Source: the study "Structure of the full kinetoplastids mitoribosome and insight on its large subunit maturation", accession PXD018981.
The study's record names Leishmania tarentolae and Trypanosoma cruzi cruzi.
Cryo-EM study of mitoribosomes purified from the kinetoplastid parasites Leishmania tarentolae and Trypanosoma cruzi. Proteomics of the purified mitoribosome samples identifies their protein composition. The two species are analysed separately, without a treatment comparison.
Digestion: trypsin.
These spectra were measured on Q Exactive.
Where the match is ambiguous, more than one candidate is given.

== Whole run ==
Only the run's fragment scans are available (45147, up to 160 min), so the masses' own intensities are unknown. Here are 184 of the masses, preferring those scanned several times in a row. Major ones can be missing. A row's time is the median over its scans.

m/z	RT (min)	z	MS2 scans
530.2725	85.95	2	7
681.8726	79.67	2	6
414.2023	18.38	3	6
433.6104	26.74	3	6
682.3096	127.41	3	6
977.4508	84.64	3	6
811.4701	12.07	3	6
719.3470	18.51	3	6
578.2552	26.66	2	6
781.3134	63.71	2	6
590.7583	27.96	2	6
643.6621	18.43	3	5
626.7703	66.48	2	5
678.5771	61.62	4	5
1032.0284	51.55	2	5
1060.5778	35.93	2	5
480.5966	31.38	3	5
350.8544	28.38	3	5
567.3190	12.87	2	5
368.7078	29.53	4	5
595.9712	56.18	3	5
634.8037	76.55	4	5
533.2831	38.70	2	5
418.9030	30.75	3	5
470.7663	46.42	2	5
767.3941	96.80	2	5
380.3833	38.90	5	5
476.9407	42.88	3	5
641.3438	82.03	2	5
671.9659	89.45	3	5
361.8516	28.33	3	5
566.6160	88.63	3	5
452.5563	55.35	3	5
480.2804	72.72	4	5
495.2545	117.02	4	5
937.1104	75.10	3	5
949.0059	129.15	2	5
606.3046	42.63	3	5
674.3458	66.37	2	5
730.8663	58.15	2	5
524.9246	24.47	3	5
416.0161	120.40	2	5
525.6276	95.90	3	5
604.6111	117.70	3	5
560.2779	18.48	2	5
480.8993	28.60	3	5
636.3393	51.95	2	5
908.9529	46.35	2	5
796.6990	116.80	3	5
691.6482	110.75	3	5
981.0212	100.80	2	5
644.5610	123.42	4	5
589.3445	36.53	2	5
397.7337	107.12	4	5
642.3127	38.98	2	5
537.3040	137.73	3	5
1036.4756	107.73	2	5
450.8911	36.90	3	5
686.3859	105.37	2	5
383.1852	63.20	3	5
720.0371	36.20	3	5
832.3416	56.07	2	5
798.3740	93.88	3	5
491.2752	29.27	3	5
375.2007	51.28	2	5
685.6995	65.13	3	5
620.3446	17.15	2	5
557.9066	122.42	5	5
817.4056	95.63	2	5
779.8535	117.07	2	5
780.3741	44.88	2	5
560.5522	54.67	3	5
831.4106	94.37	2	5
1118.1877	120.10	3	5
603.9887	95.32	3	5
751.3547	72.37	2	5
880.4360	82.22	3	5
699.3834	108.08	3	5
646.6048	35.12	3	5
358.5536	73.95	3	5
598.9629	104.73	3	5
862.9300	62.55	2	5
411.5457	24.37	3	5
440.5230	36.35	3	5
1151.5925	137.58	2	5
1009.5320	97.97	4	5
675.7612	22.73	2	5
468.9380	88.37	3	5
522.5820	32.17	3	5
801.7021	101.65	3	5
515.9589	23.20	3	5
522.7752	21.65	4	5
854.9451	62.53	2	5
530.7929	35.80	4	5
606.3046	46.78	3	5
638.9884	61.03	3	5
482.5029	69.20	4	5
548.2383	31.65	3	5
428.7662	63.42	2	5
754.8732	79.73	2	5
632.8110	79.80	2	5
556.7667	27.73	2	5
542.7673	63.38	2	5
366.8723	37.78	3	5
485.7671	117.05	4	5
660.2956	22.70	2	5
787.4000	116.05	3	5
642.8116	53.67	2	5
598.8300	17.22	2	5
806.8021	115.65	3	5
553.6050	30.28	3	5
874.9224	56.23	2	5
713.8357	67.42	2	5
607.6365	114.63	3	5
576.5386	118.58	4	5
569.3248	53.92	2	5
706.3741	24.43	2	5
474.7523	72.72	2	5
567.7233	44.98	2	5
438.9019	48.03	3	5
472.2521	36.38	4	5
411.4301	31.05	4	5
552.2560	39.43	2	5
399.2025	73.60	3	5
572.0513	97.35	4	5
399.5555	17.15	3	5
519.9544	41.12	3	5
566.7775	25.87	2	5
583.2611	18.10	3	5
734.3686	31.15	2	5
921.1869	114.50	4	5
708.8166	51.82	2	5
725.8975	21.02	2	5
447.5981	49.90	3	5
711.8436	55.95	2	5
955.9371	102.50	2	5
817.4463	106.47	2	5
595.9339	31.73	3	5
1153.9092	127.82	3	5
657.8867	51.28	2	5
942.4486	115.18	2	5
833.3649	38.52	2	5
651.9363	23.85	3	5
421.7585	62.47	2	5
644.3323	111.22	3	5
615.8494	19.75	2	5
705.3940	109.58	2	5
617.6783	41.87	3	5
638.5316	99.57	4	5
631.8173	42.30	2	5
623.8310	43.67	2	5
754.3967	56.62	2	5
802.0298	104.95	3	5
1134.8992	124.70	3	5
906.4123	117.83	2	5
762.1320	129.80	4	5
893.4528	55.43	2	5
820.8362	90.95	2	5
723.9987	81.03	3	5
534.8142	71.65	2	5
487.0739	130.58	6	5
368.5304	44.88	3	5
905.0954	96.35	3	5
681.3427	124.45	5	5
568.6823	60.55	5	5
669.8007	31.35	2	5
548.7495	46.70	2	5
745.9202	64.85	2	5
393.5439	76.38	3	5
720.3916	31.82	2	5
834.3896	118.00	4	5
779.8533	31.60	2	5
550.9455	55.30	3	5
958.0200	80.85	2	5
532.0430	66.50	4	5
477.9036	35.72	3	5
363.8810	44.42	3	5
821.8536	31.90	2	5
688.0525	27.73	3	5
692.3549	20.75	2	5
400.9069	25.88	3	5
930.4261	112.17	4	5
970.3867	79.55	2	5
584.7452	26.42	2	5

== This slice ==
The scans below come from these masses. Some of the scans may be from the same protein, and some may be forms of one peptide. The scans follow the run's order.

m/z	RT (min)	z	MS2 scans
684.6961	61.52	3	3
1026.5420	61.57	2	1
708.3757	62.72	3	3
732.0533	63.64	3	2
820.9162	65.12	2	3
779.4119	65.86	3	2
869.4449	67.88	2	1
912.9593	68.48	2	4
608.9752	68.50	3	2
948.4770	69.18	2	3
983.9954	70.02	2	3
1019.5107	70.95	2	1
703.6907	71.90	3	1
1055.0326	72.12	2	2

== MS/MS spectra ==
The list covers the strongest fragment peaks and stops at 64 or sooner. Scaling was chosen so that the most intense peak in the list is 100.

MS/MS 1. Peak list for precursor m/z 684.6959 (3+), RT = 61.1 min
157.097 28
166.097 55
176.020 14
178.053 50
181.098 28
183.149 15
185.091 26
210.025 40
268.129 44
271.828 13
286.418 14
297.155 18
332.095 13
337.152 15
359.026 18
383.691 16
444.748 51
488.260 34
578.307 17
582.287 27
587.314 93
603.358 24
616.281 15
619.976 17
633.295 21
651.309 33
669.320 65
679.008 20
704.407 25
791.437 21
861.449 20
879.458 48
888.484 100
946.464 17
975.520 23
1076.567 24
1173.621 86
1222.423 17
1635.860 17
Fragment matches:
* 888.484 = y9
* 587.314 = y12 2+
* 1173.621 = y12
* 669.320 = b8
* 444.748 = y9 2+
* 879.458 = b10
* 488.260 = y10 2+
* 651.309 = b8-H2O
* 157.097 = a2
* 185.091 = b2
* 704.407 = y7
* 603.358 = y6
* 1076.567 = y11
* 975.520 = y10
* 791.437 = y8
* 861.449 = b10-H2O
* 297.155 = int(GPAA)
* 578.307 = y12-H2O 2+
Matches:
1. SPSTGPAAPIPTSPSTSGGRVK, probability 90%

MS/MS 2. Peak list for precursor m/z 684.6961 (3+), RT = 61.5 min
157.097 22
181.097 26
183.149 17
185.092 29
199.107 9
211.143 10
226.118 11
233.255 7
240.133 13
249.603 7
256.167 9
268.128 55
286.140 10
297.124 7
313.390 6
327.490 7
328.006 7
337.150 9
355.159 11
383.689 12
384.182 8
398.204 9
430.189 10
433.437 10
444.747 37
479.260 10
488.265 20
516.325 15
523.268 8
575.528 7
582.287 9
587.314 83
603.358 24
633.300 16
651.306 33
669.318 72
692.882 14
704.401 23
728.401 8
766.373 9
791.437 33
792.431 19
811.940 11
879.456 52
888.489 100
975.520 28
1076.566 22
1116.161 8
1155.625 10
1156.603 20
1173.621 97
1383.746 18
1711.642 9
The same precursor as scan 1 and at about the same time. The peaks in common include that scan's y8, y9, y9 2+, y10, y10 2+, y11, y12 and y12 2+.
Fragment matches:
* 888.489 = y9
* 1173.621 = y12
* 587.314 = y12 2+
* 669.318 = b8
* 268.128 = int(PST-H2O)
* 879.456 = b10
* 444.747 = y9 2+
* 651.306 = b8-H2O
* 791.437 = y8
* 185.092 = b2
* 975.520 = y10
* 181.097 = int(PT-H2O)
* 603.358 = y6
* 704.401 = y7
* 157.097 = a2
* 1076.566 = y11
* 488.265 = y10 2+
* 1156.603 = y12-NH3
* 1383.746 = y14
* 183.149 = int(PI-CO)
* 516.325 = y5
* 240.133 = int(PAA)
* 811.940 = y17 2+
* 355.159 = b4-H2O
* 226.118 = int(GPA)
* 430.189 = b5
* 211.143 = int(PI)
* 286.140 = int(PST)
* 479.260 = y10-H2O 2+
* 199.107 = int(PT)
* 766.373 = b9
Matches:
1. SPSTGPAAPIPTSPSTSGGRVK, probability 98%

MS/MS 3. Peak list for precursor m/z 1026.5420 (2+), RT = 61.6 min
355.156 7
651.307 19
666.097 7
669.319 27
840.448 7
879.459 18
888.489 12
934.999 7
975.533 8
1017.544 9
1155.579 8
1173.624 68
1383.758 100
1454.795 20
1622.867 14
The same neutral mass as scan 2, at another charge and at about the same time. Shared peaks include that scan's b8, b10, y9, y10, y12 and y14.
Fragment matches:
* 1383.758 = y14
* 1173.624 = y12
* 669.319 = b8
* 1454.795 = y15
* 651.307 = b8-H2O
* 879.459 = b10
* 1622.867 = y17
* 888.489 = y9
* 1017.544 = precursor-H2O 2+
* 975.533 = y10
* 355.156 = b4-H2O
* 840.448 = y18 2+
Matches:
1. SPSTGPAAPIPTSPSTSGGRVK, probability 90%

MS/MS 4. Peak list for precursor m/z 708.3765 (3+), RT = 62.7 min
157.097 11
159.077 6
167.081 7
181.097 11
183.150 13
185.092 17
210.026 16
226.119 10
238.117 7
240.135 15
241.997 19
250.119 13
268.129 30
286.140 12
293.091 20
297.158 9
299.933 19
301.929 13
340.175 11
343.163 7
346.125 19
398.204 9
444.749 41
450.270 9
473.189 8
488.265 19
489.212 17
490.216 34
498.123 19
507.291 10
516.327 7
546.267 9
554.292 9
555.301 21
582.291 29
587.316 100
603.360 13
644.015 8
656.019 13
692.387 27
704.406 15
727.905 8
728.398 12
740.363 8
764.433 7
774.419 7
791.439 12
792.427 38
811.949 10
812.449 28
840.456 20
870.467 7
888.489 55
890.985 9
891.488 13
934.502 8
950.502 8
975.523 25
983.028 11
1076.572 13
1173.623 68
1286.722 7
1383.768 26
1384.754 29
Compared with scan 3, the neutral mass is about 71.04 Da heavier. Shared peaks include scan 3's y9, y10, y12, y14 and y18 2+. Shifted by that mass: that scan's b8 to 740.363 (b9 here), b10 to 950.502 (b11 here).
Fragment matches:
* 587.316 = y12 2+
* 1173.623 = y12
* 888.489 = y9
* 444.749 = y9 2+
* 268.129 = int(PST-H2O)
* 692.387 = y14 2+
* 1383.768 = y14
* 975.523 = y10
* 840.456 = y18 2+
* 488.265 = y10 2+
* 185.092 = int(SP)
* 704.406 = y7
* 240.135 = int(PAA)
* 891.488 = y19 2+ isotope
* 603.360 = y6
* 1076.572 = y11
* 791.439 = y8
* 286.140 = int(PST)
* 157.097 = int(SP-CO)
* 983.028 = y21 2+
* 226.119 = int(GPA)
* 811.949 = y17 2+
* 297.158 = int(GPAA)
* 890.985 = y19 2+
* 450.270 = int(PAAPI)
* 934.502 = y20 2+
* 950.502 = b11
* 727.905 = y15 2+
* 740.363 = b9
* 238.117 = b3-H2O
* 516.327 = y5
* 343.163 = b4
* 167.081 = int(SP-H2O)
* 774.419 = y8-NH3
* 1286.722 = y13
* 159.077 = b2
Matches:
1. ASPSTGPAAPIPTSPSTSGGRVK, probability 99%

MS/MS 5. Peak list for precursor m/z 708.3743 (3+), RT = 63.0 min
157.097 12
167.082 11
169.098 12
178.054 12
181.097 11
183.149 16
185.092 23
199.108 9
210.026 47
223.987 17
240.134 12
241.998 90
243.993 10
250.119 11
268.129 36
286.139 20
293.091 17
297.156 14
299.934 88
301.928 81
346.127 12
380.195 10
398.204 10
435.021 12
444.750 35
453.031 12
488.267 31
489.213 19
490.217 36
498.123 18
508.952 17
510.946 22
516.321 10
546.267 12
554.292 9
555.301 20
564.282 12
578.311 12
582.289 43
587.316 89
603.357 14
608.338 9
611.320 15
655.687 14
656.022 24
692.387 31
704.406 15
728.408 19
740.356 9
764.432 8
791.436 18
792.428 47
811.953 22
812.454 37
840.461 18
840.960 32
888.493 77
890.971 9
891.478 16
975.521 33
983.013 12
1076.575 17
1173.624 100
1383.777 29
The same precursor as scan 4 and at about the same time. The peaks in common include that scan's y12, y12 2+, y14, y14 2+, y17 2+, y18 2+, y19 2+ and y21 2+.
Fragment matches:
* 1173.624 = y12
* 587.316 = y12 2+
* 888.493 = y9
* 812.454 = y17 2+ isotope
* 268.129 = int(PST-H2O)
* 444.750 = y9 2+
* 975.521 = y10
* 840.960 = y18 2+ isotope
* 488.267 = y10 2+
* 692.387 = y14 2+
* 1383.777 = y14
* 656.022 = y21 3+ isotope
* 811.953 = y17 2+
* 286.139 = int(PST)
* 840.461 = y18 2+
* 791.436 = y8
* 1076.575 = y11
* 891.478 = y19 2+ isotope
* 704.406 = y7
* 603.357 = y6
* 655.687 = y21 3+
* 297.156 = int(GPAA)
* 578.311 = y12-H2O 2+
* 983.013 = y21 2+
* 240.134 = int(PAA)
* 516.321 = y5
* 740.356 = b9
* 890.971 = y19 2+
Matches:
1. ASPSTGPAAPIPTSPSTSGGRVK, probability 99%

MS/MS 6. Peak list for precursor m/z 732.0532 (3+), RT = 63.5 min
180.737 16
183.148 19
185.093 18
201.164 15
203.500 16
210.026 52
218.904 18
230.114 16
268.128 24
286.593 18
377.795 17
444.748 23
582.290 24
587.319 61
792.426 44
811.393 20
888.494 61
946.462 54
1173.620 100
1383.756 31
Relative to scan 4, the neutral mass is about 71.03 Da heavier. Shared peaks include scan 4's y9, y9 2+, y12, y12 2+ and y14. Moved by the same mass: that scan's b2 to 230.114 (b3 here), b9 to 811.393 (b10 here).
Fragment matches:
* 1173.620 = y12
* 888.494 = y9
* 587.319 = y12 2+
* 1383.756 = y14
* 444.748 = y9 2+
* 811.393 = b10
* 185.093 = int(SP)
* 230.114 = b3
Matches:
1. AASPSTGPAAPIPTSPSTSGGRVK, probability 60%
2. anything else, probability 40%

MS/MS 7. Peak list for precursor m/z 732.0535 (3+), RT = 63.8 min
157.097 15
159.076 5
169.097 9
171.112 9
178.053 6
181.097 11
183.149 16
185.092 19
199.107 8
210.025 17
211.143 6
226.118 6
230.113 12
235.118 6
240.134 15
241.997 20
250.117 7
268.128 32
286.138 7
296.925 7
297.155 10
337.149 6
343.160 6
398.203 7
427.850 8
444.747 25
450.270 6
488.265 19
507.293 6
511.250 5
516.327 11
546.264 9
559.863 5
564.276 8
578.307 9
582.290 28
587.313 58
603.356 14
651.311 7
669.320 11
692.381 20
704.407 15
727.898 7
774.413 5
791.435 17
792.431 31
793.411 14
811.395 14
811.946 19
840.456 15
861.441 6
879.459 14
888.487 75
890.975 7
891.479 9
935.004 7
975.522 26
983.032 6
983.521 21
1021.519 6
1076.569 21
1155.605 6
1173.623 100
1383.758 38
Relative to scan 4, this peptide measures about 71.03 Da heavier. Recurring here: that scan's y12 2+, y14, y14 2+, y15 2+, y17 2+, y18 2+, y19 2+ and y21 2+. Shifted by that mass: that scan's b2 to 230.113 (b3 here), b9 to 811.395 (b10 here), b11 to 1021.519 (b12 here).
Fragment matches:
* 1173.623 = y12
* 888.487 = y9
* 587.313 = y12 2+
* 1383.758 = y14
* 268.128 = int(PST-H2O)
* 975.522 = y10
* 444.747 = y9 2+
* 1076.569 = y11
* 692.381 = y14 2+
* 811.946 = y17 2+
* 185.092 = int(SP)
* 488.265 = y10 2+
* 791.435 = y8
* 183.149 = int(PI-CO)
* 704.407 = y7
* 240.134 = int(PAA)
* 840.456 = y18 2+
* 157.097 = int(SP-CO)
* 811.395 = b10
* 603.356 = y6
* 230.113 = b3
* 516.327 = y5
* 669.320 = b8
* 181.097 = int(PT-H2O)
* 297.155 = int(GPAA)
* 169.097 = int(PA)
* 171.112 = int(PT-CO)
* 891.479 = y19 2+ isotope
* 578.307 = y12-H2O 2+
* 199.107 = int(PT)
* 286.138 = int(PST)
* 890.975 = y19 2+
* 651.311 = b8-H2O
* 727.898 = y15 2+
* 983.032 = y21 2+
* 450.270 = int(PAAPI)
* 1155.605 = y12-H2O
* 343.160 = int(ASPS)
* 1021.519 = b12
* 211.143 = int(PI)
* 226.118 = int(GPA)
* 511.250 = int(PSTGPA)
* 159.076 = int(AS)
* 774.413 = y8-NH3
Matches:
1. AASPSTGPAAPIPTSPSTSGGRVK, probability 99%

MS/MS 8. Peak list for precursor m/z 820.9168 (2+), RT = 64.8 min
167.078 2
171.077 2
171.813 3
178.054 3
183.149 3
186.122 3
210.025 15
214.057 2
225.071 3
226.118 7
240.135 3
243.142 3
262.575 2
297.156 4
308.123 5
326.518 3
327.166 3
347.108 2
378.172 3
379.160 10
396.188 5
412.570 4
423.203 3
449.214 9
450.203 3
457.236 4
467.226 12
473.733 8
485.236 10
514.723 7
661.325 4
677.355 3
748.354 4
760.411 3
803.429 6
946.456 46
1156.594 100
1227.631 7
Fragment matches:
* 1156.594 = y12
* 946.456 = y10
* 467.226 = b6-H2O
* 485.236 = b6
* 473.733 = y10 2+
* 1227.631 = y13
* 226.118 = int(GPA)
* 396.188 = b5-H2O
* 297.156 = int(GPAA)
* 661.325 = y7
* 748.354 = y8
* 240.135 = int(PAA)
* 327.166 = int(TGPA)
* 677.355 = b8-H2O
* 171.077 = b2-H2O
Matches:
1. STGPAAPIPTSPSTSGGR, probability 90%

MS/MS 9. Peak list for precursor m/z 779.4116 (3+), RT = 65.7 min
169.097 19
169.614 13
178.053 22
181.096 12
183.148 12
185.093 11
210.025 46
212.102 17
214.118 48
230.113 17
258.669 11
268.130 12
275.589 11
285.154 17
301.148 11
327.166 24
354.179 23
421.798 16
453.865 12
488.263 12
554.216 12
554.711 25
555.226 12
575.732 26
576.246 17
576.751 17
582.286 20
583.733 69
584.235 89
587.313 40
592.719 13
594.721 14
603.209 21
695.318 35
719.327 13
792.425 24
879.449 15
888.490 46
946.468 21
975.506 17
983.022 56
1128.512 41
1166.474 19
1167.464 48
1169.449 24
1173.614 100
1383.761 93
Compared with scan 7, the neutral mass is about 142.07 Da heavier. Shared peaks include that scan's y9, y10, y10 2+, y12, y12 2+, y14 and y21 2+.
Fragment matches:
* 1173.614 = y12
* 1383.761 = y14
* 983.022 = y21 2+
* 214.118 = b3
* 888.490 = y9
* 587.313 = y12 2+
* 327.166 = int(AASP)
* 354.179 = b5-H2O
* 230.113 = int(AAS)
* 212.102 = int(AAS-H2O)
* 975.506 = y10
* 285.154 = b4
* 488.263 = y10 2+
* 301.148 = int(AAAS)
* 258.669 = y5 2+
Matches:
1. AAAASPSTGPAAPIPTSPSTSGGRVK, probability 90%

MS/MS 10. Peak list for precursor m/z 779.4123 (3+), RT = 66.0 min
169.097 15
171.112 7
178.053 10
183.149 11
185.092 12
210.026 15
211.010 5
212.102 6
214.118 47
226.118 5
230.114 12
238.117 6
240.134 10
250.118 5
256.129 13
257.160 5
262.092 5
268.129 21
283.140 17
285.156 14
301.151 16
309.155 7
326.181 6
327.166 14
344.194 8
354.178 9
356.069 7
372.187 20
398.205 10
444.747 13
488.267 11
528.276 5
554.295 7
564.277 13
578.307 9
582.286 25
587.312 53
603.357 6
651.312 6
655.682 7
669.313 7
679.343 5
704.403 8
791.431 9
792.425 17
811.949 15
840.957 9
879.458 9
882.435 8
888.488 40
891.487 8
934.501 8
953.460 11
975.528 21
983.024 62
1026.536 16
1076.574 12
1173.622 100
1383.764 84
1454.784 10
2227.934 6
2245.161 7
Same precursor as scan 9 and at about the same time. The peaks in common include scan 9's b4, y9, y10, y10 2+, y12, y12 2+, y14 and y21 2+.
Fragment matches:
* 1173.622 = y12
* 1383.764 = y14
* 983.024 = y21 2+
* 587.312 = y12 2+
* 214.118 = b3
* 888.488 = y9
* 975.528 = y10
* 372.187 = b5
* 301.151 = int(AAAS)
* 1026.536 = y22 2+
* 169.097 = int(PA)
* 811.949 = y17 2+
* 327.166 = int(AASP)
* 285.156 = b4
* 444.747 = y9 2+
* 256.129 = int(ASP)
* 185.092 = int(SP)
* 230.114 = int(AAS)
* 1076.574 = y11
* 953.460 = b12
* 488.267 = y10 2+
* 240.134 = int(PAA)
* 1454.784 = y15
* 354.178 = b5-H2O
* 578.307 = y12-H2O 2+
* 791.431 = y8
* 882.435 = b11
* 934.501 = y20 2+
* 704.403 = y7
* 344.194 = y7-NH3 2+
* 212.102 = int(AAS-H2O)
* 238.117 = int(ASP-H2O)
* 603.357 = y6
* 257.160 = a4
* 226.118 = int(GPA)
Matches:
1. AAAASPSTGPAAPIPTSPSTSGGRVK, probability 99%

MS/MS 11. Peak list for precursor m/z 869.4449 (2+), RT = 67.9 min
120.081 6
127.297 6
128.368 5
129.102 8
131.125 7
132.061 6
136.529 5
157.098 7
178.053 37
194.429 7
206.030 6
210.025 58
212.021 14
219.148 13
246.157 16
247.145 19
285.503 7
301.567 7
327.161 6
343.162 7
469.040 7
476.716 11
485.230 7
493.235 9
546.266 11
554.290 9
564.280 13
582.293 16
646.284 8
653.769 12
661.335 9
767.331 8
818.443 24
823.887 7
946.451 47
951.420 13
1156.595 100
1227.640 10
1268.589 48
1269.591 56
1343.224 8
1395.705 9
Relative to scan 8, the neutral mass is about 97.06 Da heavier. Shared peaks include scan 8's y7, y10, y12 and y13. Moved by the same mass: that scan's b6 to 582.293 (b7 here).
Fragment matches:
* 1156.595 = y12
* 946.451 = y10
* 582.293 = b7
* 564.280 = y6
* 546.266 = y6-H2O
* 1227.640 = y13
* 493.235 = b6-H2O
* 1395.705 = y15
* 661.335 = y7
* 343.162 = b4
* 157.098 = a2
Matches:
1. PSTGPAAPIPTSPSTSGGR, probability 90%

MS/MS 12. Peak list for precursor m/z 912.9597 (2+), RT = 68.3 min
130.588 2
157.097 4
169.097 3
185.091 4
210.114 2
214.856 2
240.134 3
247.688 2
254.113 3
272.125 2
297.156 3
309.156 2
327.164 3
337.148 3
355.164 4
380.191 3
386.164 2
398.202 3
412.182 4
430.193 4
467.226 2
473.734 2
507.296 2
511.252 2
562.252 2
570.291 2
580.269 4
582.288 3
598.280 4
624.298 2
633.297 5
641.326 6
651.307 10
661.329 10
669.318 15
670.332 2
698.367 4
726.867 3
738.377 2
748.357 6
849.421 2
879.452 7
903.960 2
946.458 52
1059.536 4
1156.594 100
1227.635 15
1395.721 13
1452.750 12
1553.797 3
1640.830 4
Compared with scan 11, the neutral mass is about 87.03 Da heavier. The peaks in common include scan 11's y7, y10, y12, y13 and y15. Shifted by that mass: scan 11's b4 to 430.193 (b5 here), b7 to 669.318 (b8 here).
Fragment matches:
* 1156.594 = y12
* 946.458 = y10
* 669.318 = b8
* 1227.635 = y13
* 1395.721 = y15
* 1452.750 = y16
* 651.307 = b8-H2O
* 661.329 = y7
* 879.452 = b10
* 641.326 = y14-NH3 2+
* 748.357 = y8
* 698.367 = y15 2+
* 1640.830 = y18
* 355.164 = b4-H2O
* 157.097 = a2
* 412.182 = b5-H2O
* 430.193 = b5
* 598.280 = b7
* 185.091 = b2
* 580.269 = b7-H2O
* 1059.536 = y11
* 169.097 = int(PA)
* 254.113 = b3-H2O
* 1553.797 = y17
* 726.867 = y16 2+
* 240.134 = int(PAA)
* 327.164 = int(TGPA)
* 297.156 = int(GPAA)
* 570.291 = y12-NH3 2+
* 511.252 = int(PSTGPA)
* 849.421 = y9
* 903.960 = precursor-H2O 2+
* 272.125 = b3
* 473.734 = y10 2+
Matches:
1. SPSTGPAAPIPTSPSTSGGR, probability 99%

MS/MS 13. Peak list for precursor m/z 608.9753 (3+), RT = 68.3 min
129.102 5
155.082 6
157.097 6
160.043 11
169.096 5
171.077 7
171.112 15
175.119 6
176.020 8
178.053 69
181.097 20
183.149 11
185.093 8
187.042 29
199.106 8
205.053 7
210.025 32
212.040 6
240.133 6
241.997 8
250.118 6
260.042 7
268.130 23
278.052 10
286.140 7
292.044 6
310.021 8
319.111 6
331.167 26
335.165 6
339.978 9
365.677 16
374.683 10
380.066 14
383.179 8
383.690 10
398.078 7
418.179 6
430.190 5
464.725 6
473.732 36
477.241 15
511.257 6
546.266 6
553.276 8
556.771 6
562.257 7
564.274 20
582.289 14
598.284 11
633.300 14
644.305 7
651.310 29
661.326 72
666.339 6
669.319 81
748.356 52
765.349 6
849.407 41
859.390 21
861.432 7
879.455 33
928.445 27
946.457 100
The same neutral mass as scan 12, in a different charge state and at about the same time. Recurring here: that scan's b7, b8, b10, y7, y8, y9, y10 and y10 2+.
Fragment matches:
* 946.457 = y10
* 669.319 = b8
* 661.326 = y7
* 748.356 = y8
* 849.407 = y9
* 473.732 = y10 2+
* 879.455 = b10
* 651.310 = b8-H2O
* 928.445 = y10-H2O
* 331.167 = y7 2+
* 268.130 = int(PST-H2O)
* 181.097 = int(PT-H2O)
* 564.274 = y6
* 365.677 = y8-H2O 2+
* 171.112 = int(PT-CO)
* 477.241 = y5
* 598.284 = b7
* 374.683 = y8 2+
* 185.093 = b2
* 199.106 = int(PT)
* 644.305 = y7-NH3
* 286.140 = int(PST)
* 157.097 = a2
* 546.266 = y6-H2O
* 464.725 = y10-H2O 2+
* 155.082 = int(GP)
* 240.133 = int(PAA)
* 175.119 = y1
* 430.190 = b5
* 169.096 = int(PA)
Matches:
1. SPSTGPAAPIPTSPSTSGGR, probability 98%

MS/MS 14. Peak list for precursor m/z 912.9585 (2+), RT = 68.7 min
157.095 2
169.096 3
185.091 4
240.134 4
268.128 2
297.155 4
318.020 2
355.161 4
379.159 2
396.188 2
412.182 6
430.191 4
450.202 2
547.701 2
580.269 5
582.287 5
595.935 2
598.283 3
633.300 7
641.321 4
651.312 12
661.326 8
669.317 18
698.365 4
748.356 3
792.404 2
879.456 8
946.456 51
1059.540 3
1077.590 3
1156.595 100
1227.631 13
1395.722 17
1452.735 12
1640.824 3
The same neutral mass as scan 13, at another charge and at about the same time. Shared peaks include that scan's b2, b5, b7, b8, b10, y7, y8 and y10.
Fragment matches:
* 1156.595 = y12
* 946.456 = y10
* 669.317 = b8
* 1395.722 = y15
* 1227.631 = y13
* 1452.735 = y16
* 651.312 = b8-H2O
* 661.326 = y7
* 879.456 = b10
* 412.182 = b5-H2O
* 580.269 = b7-H2O
* 430.191 = b5
* 240.134 = int(PAA)
* 698.365 = y15 2+
* 355.161 = b4-H2O
* 185.091 = b2
* 297.155 = int(GPAA)
* 641.321 = y14-NH3 2+
* 748.356 = y8
* 1640.824 = y18
* 598.283 = b7
* 1059.540 = y11
* 169.096 = int(PA)
* 157.095 = a2
Matches:
1. SPSTGPAAPIPTSPSTSGGR, probability 90%

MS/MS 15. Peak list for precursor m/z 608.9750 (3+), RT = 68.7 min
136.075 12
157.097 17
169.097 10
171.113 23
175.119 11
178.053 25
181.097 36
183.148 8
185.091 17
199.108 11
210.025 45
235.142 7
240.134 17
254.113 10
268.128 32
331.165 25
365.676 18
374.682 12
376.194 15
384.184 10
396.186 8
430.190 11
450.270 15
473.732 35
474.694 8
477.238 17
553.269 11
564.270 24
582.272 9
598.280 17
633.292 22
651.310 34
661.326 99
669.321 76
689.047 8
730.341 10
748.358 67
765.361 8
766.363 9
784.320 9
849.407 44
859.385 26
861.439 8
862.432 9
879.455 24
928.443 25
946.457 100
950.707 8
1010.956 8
The same neutral mass as scan 14, in a different charge state and at about the same time. Shared peaks include scan 14's b2, b5, b7, b8, b10, y7, y8 and y10.
Fragment matches:
* 946.457 = y10
* 661.326 = y7
* 669.321 = b8
* 748.358 = y8
* 849.407 = y9
* 181.097 = int(PT-H2O)
* 473.732 = y10 2+
* 651.310 = b8-H2O
* 928.443 = y10-H2O
* 331.165 = y7 2+
* 879.455 = b10
* 564.270 = y6
* 171.113 = int(PT-CO)
* 365.676 = y8-H2O 2+
* 185.091 = b2
* 477.238 = y5
* 598.280 = b7
* 240.134 = int(PAA)
* 157.097 = a2
* 376.194 = y4
* 450.270 = int(PAAPI)
* 374.682 = y8 2+
* 199.108 = int(PT)
* 430.190 = b5
* 175.119 = y1
* 730.341 = y8-H2O
* 254.113 = b3-H2O
* 169.097 = int(PA)
* 766.363 = b9
* 861.439 = b10-H2O
Matches:
1. SPSTGPAAPIPTSPSTSGGR, probability 99%

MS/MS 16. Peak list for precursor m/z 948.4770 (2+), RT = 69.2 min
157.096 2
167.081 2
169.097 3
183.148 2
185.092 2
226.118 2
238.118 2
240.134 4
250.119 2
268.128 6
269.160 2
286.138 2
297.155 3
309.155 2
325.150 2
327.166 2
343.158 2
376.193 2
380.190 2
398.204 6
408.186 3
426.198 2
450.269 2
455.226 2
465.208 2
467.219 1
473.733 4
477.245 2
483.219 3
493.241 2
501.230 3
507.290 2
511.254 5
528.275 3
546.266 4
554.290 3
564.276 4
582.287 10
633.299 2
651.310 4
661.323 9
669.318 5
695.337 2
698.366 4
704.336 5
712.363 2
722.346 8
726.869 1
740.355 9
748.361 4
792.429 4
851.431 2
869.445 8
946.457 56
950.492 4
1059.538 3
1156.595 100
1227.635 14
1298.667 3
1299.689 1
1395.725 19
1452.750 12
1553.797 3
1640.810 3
Relative to scan 12, this peptide measures about 71.03 Da heavier. Shared peaks include that scan's y12, y13, y15, y15 2+, y16, y16 2+, y17 and y18. Shifted by that mass: that scan's b3 to 343.158 (b4 here), b5 to 501.230 (b6 here), b7 to 669.318 (b8 here), b8 to 740.355 (b9 here), b10 to 950.492 (b11 here).
Fragment matches:
* 1156.595 = y12
* 946.457 = y10
* 1395.725 = y15
* 1227.635 = y13
* 1452.750 = y16
* 740.355 = b9
* 661.323 = y7
* 869.445 = y19 2+
* 722.346 = b9-H2O
* 268.128 = int(PST-H2O)
* 511.254 = int(PSTGPA)
* 669.318 = b8
* 651.310 = b8-H2O
* 698.366 = y15 2+
* 748.361 = y8
* 564.276 = y6
* 950.492 = b11
* 473.733 = y10 2+
* 546.266 = y6-H2O
* 240.134 = int(PAA)
* 483.219 = b6-H2O
* 1298.667 = y14
* 297.155 = int(GPAA)
* 501.230 = b6
* 1553.797 = y17
* 1640.810 = y18
* 169.097 = int(PA)
* 1059.538 = y11
* 343.158 = b4
* 238.118 = b3-H2O
* 185.092 = int(SP)
* 426.198 = b5-H2O
* 712.363 = a9
* 325.150 = b4-H2O
* 167.081 = int(SP-H2O)
* 450.269 = int(PAAPI)
* 376.193 = y4
* 327.166 = int(TGPA)
* 286.138 = int(PST)
* 226.118 = int(GPA)
* 477.245 = y5
* 157.096 = int(SP-CO)
* 726.869 = y16 2+
Matches:
1. ASPSTGPAAPIPTSPSTSGGR, probability 99%

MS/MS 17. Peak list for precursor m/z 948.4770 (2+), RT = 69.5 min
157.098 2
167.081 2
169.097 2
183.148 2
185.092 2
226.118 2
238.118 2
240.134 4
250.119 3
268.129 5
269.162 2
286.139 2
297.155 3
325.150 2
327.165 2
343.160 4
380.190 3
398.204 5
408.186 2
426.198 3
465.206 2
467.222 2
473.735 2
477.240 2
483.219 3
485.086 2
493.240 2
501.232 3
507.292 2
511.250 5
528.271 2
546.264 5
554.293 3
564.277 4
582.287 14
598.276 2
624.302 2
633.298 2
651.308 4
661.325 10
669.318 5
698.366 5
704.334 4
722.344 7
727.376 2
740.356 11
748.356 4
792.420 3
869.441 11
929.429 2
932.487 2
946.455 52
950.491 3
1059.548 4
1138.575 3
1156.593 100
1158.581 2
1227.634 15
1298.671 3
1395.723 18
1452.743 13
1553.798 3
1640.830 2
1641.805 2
The same precursor as scan 16 and at about the same time. Shared peaks include that scan's y13, y14, y15, y15 2+, y16, y17, y18 and y19 2+.
Fragment matches:
* 1156.593 = y12
* 946.455 = y10
* 1395.723 = y15
* 1227.634 = y13
* 1452.743 = y16
* 869.441 = y19 2+
* 740.356 = b9
* 661.325 = y7
* 722.344 = b9-H2O
* 511.250 = int(PSTGPA)
* 268.129 = int(PST-H2O)
* 669.318 = b8
* 546.264 = y6-H2O
* 698.366 = y15 2+
* 240.134 = int(PAA)
* 748.356 = y8
* 564.277 = y6
* 1059.548 = y11
* 651.308 = b8-H2O
* 343.160 = b4
* 950.491 = b11
* 1553.798 = y17
* 483.219 = b6-H2O
* 501.232 = b6
* 1298.671 = y14
* 426.198 = b5-H2O
* 297.155 = int(GPAA)
* 1138.575 = y12-H2O
* 325.150 = b4-H2O
* 185.092 = int(SP)
* 932.487 = b11-H2O
* 238.118 = b3-H2O
* 1640.830 = y18
* 167.081 = int(SP-H2O)
* 473.735 = y10 2+
* 929.429 = y10-NH3
* 157.098 = int(SP-CO)
* 286.139 = int(PST)
* 226.118 = int(GPA)
* 327.165 = int(TGPA)
* 169.097 = int(PA)
* 598.276 = b7
* 477.240 = y5
Matches:
1. ASPSTGPAAPIPTSPSTSGGR, probability 99%

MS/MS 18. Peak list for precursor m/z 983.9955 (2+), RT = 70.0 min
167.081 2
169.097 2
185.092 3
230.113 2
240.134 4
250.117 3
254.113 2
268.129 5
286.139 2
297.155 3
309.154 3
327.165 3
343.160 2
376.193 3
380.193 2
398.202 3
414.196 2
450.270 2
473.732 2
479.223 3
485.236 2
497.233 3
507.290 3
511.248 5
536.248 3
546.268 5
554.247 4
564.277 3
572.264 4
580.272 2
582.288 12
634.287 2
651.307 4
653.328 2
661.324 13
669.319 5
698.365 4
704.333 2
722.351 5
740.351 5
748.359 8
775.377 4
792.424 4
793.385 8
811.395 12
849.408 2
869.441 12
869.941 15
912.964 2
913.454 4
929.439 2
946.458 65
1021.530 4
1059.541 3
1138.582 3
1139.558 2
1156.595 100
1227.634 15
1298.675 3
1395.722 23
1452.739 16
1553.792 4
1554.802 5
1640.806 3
Against scan 16, the neutral mass is about 71.04 Da heavier. Shared peaks include scan 16's y13, y14, y15, y15 2+, y16, y17, y18 and y19 2+. Moved by the same mass: scan 16's b4 to 414.196 (b5 here), b6 to 572.264 (b7 here), b8 to 740.351 (b9 here), b9 to 811.395 (b10 here), b11 to 1021.530 (b12 here).
Fragment matches:
* 1156.595 = y12
* 946.458 = y10
* 1395.722 = y15
* 1452.739 = y16
* 869.941 = y19 2+ isotope
* 1227.634 = y13
* 661.324 = y7
* 869.441 = y19 2+
* 811.395 = b10
* 793.385 = b10-H2O
* 748.359 = y8
* 268.129 = int(PST-H2O)
* 740.351 = b9
* 722.351 = b9-H2O
* 1554.802 = y17 isotope
* 511.248 = int(PSTGPA)
* 546.268 = y6-H2O
* 669.319 = b8
* 1553.792 = y17
* 651.307 = b8-H2O
* 698.365 = y15 2+
* 1021.530 = b12
* 572.264 = b7
* 240.134 = int(PAA)
* 185.092 = int(SP)
* 564.277 = y6
* 1138.582 = y12-H2O
* 1640.806 = y18
* 1298.675 = y14
* 497.233 = b6-H2O
* 327.165 = b4
* 297.155 = int(GPAA)
* 1059.541 = y11
* 376.193 = y4
* 309.154 = b4-H2O
* 929.439 = y10-NH3
* 343.160 = int(ASPS)
* 450.270 = int(PAAPI)
* 167.081 = int(SP-H2O)
* 912.964 = y20 2+
* 286.139 = int(PST)
* 849.408 = y9
* 414.196 = b5
* 230.113 = b3
* 169.097 = int(PA)
* 1139.558 = y12-NH3
Matches:
1. AASPSTGPAAPIPTSPSTSGGR, probability 99%

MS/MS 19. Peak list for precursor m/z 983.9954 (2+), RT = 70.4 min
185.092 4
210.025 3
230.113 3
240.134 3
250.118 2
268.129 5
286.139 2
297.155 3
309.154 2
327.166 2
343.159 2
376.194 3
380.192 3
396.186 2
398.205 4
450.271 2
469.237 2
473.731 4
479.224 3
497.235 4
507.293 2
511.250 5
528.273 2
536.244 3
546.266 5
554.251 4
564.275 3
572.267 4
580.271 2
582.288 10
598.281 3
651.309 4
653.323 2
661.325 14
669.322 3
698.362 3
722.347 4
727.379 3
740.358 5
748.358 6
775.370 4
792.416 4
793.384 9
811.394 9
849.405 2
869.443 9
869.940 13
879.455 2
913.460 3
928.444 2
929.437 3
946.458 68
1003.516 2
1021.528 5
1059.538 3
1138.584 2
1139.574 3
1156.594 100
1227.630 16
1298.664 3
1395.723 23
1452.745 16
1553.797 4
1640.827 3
The same precursor as scan 18 and at about the same time. Recurring here: scan 18's y13, y14, y15, y15 2+, y16, y17, y18 and y19 2+.
Fragment matches:
* 1156.594 = y12
* 946.458 = y10
* 1395.723 = y15
* 1227.630 = y13
* 1452.745 = y16
* 661.325 = y7
* 869.940 = y19 2+ isotope
* 811.394 = b10
* 793.384 = b10-H2O
* 869.443 = y19 2+
* 748.358 = y8
* 740.358 = b9
* 268.129 = int(PST-H2O)
* 1021.528 = b12
* 511.250 = int(PSTGPA)
* 546.266 = y6-H2O
* 554.251 = b7-H2O
* 1553.797 = y17
* 185.092 = int(SP)
* 651.309 = b8-H2O
* 497.235 = b6-H2O
* 722.347 = b9-H2O
* 572.267 = b7
* 669.322 = b8
* 698.362 = y15 2+
* 230.113 = b3
* 240.134 = int(PAA)
* 564.275 = y6
* 1298.664 = y14
* 929.437 = y10-NH3
* 297.155 = int(GPAA)
* 376.194 = y4
* 1640.827 = y18
* 1139.574 = y12-NH3
* 1059.538 = y11
* 396.186 = b5-H2O
* 849.405 = y9
* 327.166 = b4
* 928.444 = y10-H2O
* 309.154 = b4-H2O
* 1003.516 = b12-H2O
* 286.139 = int(PST)
* 1138.584 = y12-H2O
* 450.271 = int(PAAPI)
* 343.159 = int(ASPS)
Matches:
1. AASPSTGPAAPIPTSPSTSGGR, probability 99%

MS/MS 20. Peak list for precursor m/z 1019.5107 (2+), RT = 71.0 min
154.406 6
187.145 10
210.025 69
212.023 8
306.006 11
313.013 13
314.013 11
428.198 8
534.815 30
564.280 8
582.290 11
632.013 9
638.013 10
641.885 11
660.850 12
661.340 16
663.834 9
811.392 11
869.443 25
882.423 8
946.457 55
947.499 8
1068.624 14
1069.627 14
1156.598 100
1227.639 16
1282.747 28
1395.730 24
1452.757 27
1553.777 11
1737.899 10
Against scan 18, the neutral mass is about 71.03 Da heavier. Recurring here: that scan's y6, y10, y12, y13, y15, y16, y17 and y19 2+. Shifted by that mass: that scan's b9 to 811.392 (b10 here), b10 to 882.423 (b11 here).
Fragment matches:
* 1156.598 = y12
* 946.457 = y10
* 1452.757 = y16
* 869.443 = y19 2+
* 1395.730 = y15
* 1227.639 = y13
* 1553.777 = y17
* 811.392 = b10
* 1737.899 = y19
* 564.280 = y6
* 882.423 = b11
Matches:
1. AAASPSTGPAAPIPTSPSTSGGR, probability 90%

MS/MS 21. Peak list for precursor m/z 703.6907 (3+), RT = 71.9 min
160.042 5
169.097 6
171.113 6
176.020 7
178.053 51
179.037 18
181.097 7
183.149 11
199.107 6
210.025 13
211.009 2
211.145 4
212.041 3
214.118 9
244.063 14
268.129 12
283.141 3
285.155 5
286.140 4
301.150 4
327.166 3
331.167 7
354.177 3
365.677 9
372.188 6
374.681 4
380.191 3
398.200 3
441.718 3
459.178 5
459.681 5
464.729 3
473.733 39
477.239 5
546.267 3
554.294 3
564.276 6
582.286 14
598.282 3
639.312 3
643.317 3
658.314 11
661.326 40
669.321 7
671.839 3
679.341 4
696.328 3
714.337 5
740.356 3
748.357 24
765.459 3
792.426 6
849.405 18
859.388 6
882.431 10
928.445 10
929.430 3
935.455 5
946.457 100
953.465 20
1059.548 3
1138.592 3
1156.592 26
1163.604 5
Against scan 20, the neutral mass is about 71.04 Da heavier. The peaks in common include scan 20's y6, y10 and y12. Shifted by that mass: that scan's b10 to 882.431 (b11 here), b11 to 953.465 (b12 here).
Fragment matches:
* 946.457 = y10
* 661.326 = y7
* 473.733 = y10 2+
* 1156.592 = y12
* 748.357 = y8
* 953.465 = b12
* 849.405 = y9
* 268.129 = int(PST-H2O)
* 183.149 = int(PI-CO)
* 928.445 = y10-H2O
* 882.431 = b11
* 214.118 = b3
* 365.677 = y8-H2O 2+
* 181.097 = int(PT-H2O)
* 331.167 = y7 2+
* 372.188 = b5
* 169.097 = int(PA)
* 199.107 = int(PT)
* 564.276 = y6
* 171.113 = int(PT-CO)
* 935.455 = b12-H2O
* 477.239 = y5
* 285.155 = b4
* 1163.604 = b14
* 714.337 = b9
* 286.140 = int(PST)
* 301.150 = int(AAAS)
* 211.145 = int(PI)
* 374.681 = y8 2+
* 354.177 = b5-H2O
* 327.166 = int(AASP)
* 1138.592 = y12-H2O
* 1059.548 = y11
* 696.328 = b9-H2O
* 464.729 = y10-H2O 2+
* 929.430 = y10-NH3
* 643.317 = y7-H2O
* 546.267 = y6-H2O
* 639.312 = b8-H2O
Matches:
1. AAAASPSTGPAAPIPTSPSTSGGR, probability 99%

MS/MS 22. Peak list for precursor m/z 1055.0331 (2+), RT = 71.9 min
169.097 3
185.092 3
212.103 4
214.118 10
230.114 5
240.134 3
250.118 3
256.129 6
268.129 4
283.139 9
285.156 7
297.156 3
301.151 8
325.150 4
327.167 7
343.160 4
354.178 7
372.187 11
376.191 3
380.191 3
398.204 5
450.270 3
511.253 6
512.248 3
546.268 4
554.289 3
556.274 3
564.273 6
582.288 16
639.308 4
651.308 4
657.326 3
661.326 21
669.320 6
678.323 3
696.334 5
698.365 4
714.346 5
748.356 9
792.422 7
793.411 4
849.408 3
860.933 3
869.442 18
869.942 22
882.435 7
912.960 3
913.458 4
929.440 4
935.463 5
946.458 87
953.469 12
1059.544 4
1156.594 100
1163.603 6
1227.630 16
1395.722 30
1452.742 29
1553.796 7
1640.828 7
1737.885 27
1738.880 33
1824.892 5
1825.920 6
Same neutral mass as scan 21, in a different charge state and at about the same time. Recurring here: that scan's b14, y6, y7, y8, y9, y10, y11 and y12.
Fragment matches:
* 1156.594 = y12
* 946.458 = y10
* 1738.880 = y19 isotope
* 1395.722 = y15
* 1452.742 = y16
* 1737.885 = y19
* 869.942 = y19 2+ isotope
* 661.326 = y7
* 869.442 = y19 2+
* 1227.630 = y13
* 953.469 = b12
* 372.187 = b5
* 214.118 = b3
* 748.356 = y8
* 301.151 = int(AAAS)
* 285.156 = b4
* 1553.796 = y17
* 1640.828 = y18
* 327.167 = int(AASP)
* 354.178 = b5-H2O
* 882.435 = b11
* 1163.603 = b14
* 256.129 = int(ASP)
* 511.253 = int(PSTGPA)
* 564.273 = y6
* 935.463 = b12-H2O
* 714.346 = b9
* 1824.892 = y20
* 230.114 = int(AAS)
* 696.334 = b9-H2O
* 546.268 = y6-H2O
* 929.440 = y10-NH3
* 1059.544 = y11
* 698.365 = y15 2+
* 343.160 = int(ASPS)
* 212.103 = int(AAS-H2O)
* 913.458 = y20 2+ isotope
* 639.308 = b8-H2O
* 169.097 = int(PA)
* 556.274 = b7
* 297.156 = int(GPAA)
* 657.326 = b8
* 912.960 = y20 2+
* 450.270 = int(PAAPI)
* 185.092 = int(SP)
* 240.134 = int(PAA)
* 376.191 = y4
* 860.933 = y19-NH3 2+
* 849.408 = y9
Matches:
1. AAAASPSTGPAAPIPTSPSTSGGR, probability 99%

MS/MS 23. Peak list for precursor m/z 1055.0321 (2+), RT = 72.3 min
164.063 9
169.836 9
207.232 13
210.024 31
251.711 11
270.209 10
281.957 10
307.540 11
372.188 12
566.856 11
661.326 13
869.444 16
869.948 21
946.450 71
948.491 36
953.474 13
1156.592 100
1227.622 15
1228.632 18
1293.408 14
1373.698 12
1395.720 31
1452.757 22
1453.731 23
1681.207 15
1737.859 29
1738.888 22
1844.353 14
Same neutral mass as scan 21, in a different charge state and at about the same time. The peaks in common include scan 21's b5, b12, y7, y10 and y12.
Fragment matches:
* 1156.592 = y12
* 946.450 = y10
* 948.491 = y21 2+
* 1395.720 = y15
* 1737.859 = y19
* 1452.757 = y16
* 869.948 = y19 2+ isotope
* 1228.632 = y13 isotope
* 869.444 = y19 2+
* 1227.622 = y13
* 953.474 = b12
* 661.326 = y7
* 372.188 = b5
Matches:
1. AAAASPSTGPAAPIPTSPSTSGGR, probability 90%

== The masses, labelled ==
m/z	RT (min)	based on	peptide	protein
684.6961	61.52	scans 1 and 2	SPSTGPAAPIPTSPSTSGGRVK	dihydrolipoyllysine-residue acetyltransferase (A0A7J6Y4U5)
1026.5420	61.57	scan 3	SPSTGPAAPIPTSPSTSGGRVK	dihydrolipoyllysine-residue acetyltransferase (A0A7J6Y4U5)
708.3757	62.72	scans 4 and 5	ASPSTGPAAPIPTSPSTSGGRVK	dihydrolipoyllysine-residue acetyltransferase (A0A7J6Y4U5)
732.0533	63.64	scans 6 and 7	AASPSTGPAAPIPTSPSTSGGRVK	dihydrolipoyllysine-residue acetyltransferase (A0A7J6Y4U5)
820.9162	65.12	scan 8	STGPAAPIPTSPSTSGGR	dihydrolipoyllysine-residue acetyltransferase (A0A7J6Y4U5)
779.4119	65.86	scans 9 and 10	AAAASPSTGPAAPIPTSPSTSGGRVK	dihydrolipoyllysine-residue acetyltransferase (A0A7J6Y4U5)
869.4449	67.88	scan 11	PSTGPAAPIPTSPSTSGGR	dihydrolipoyllysine-residue acetyltransferase (A0A7J6Y4U5)
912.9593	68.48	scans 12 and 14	SPSTGPAAPIPTSPSTSGGR	dihydrolipoyllysine-residue acetyltransferase (A0A7J6Y4U5)
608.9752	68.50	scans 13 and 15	SPSTGPAAPIPTSPSTSGGR	dihydrolipoyllysine-residue acetyltransferase (A0A7J6Y4U5)
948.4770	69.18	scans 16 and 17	ASPSTGPAAPIPTSPSTSGGR	dihydrolipoyllysine-residue acetyltransferase (A0A7J6Y4U5)
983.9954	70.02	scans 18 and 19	AASPSTGPAAPIPTSPSTSGGR	dihydrolipoyllysine-residue acetyltransferase (A0A7J6Y4U5)
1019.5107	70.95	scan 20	AAASPSTGPAAPIPTSPSTSGGR	dihydrolipoyllysine-residue acetyltransferase (A0A7J6Y4U5)
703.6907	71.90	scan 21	AAAASPSTGPAAPIPTSPSTSGGR	dihydrolipoyllysine-residue acetyltransferase (A0A7J6Y4U5)
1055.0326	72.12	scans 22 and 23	AAAASPSTGPAAPIPTSPSTSGGR	dihydrolipoyllysine-residue acetyltransferase (A0A7J6Y4U5)

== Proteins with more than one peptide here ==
- Scans 1, 2, 3, 4, 5, 7, 8, 9, 10, 11, 12, 13, 14, 15, 16, 17, 18, 19, 20, 21, 22 and 23: 11 peptides of dihydrolipoyllysine-residue acetyltransferase (ECC02_005820, A0A7J6Y4U5, Trypanosoma cruzi). These scans cover residues 127-152 of its 471 residues. Scan 6 may belong here too.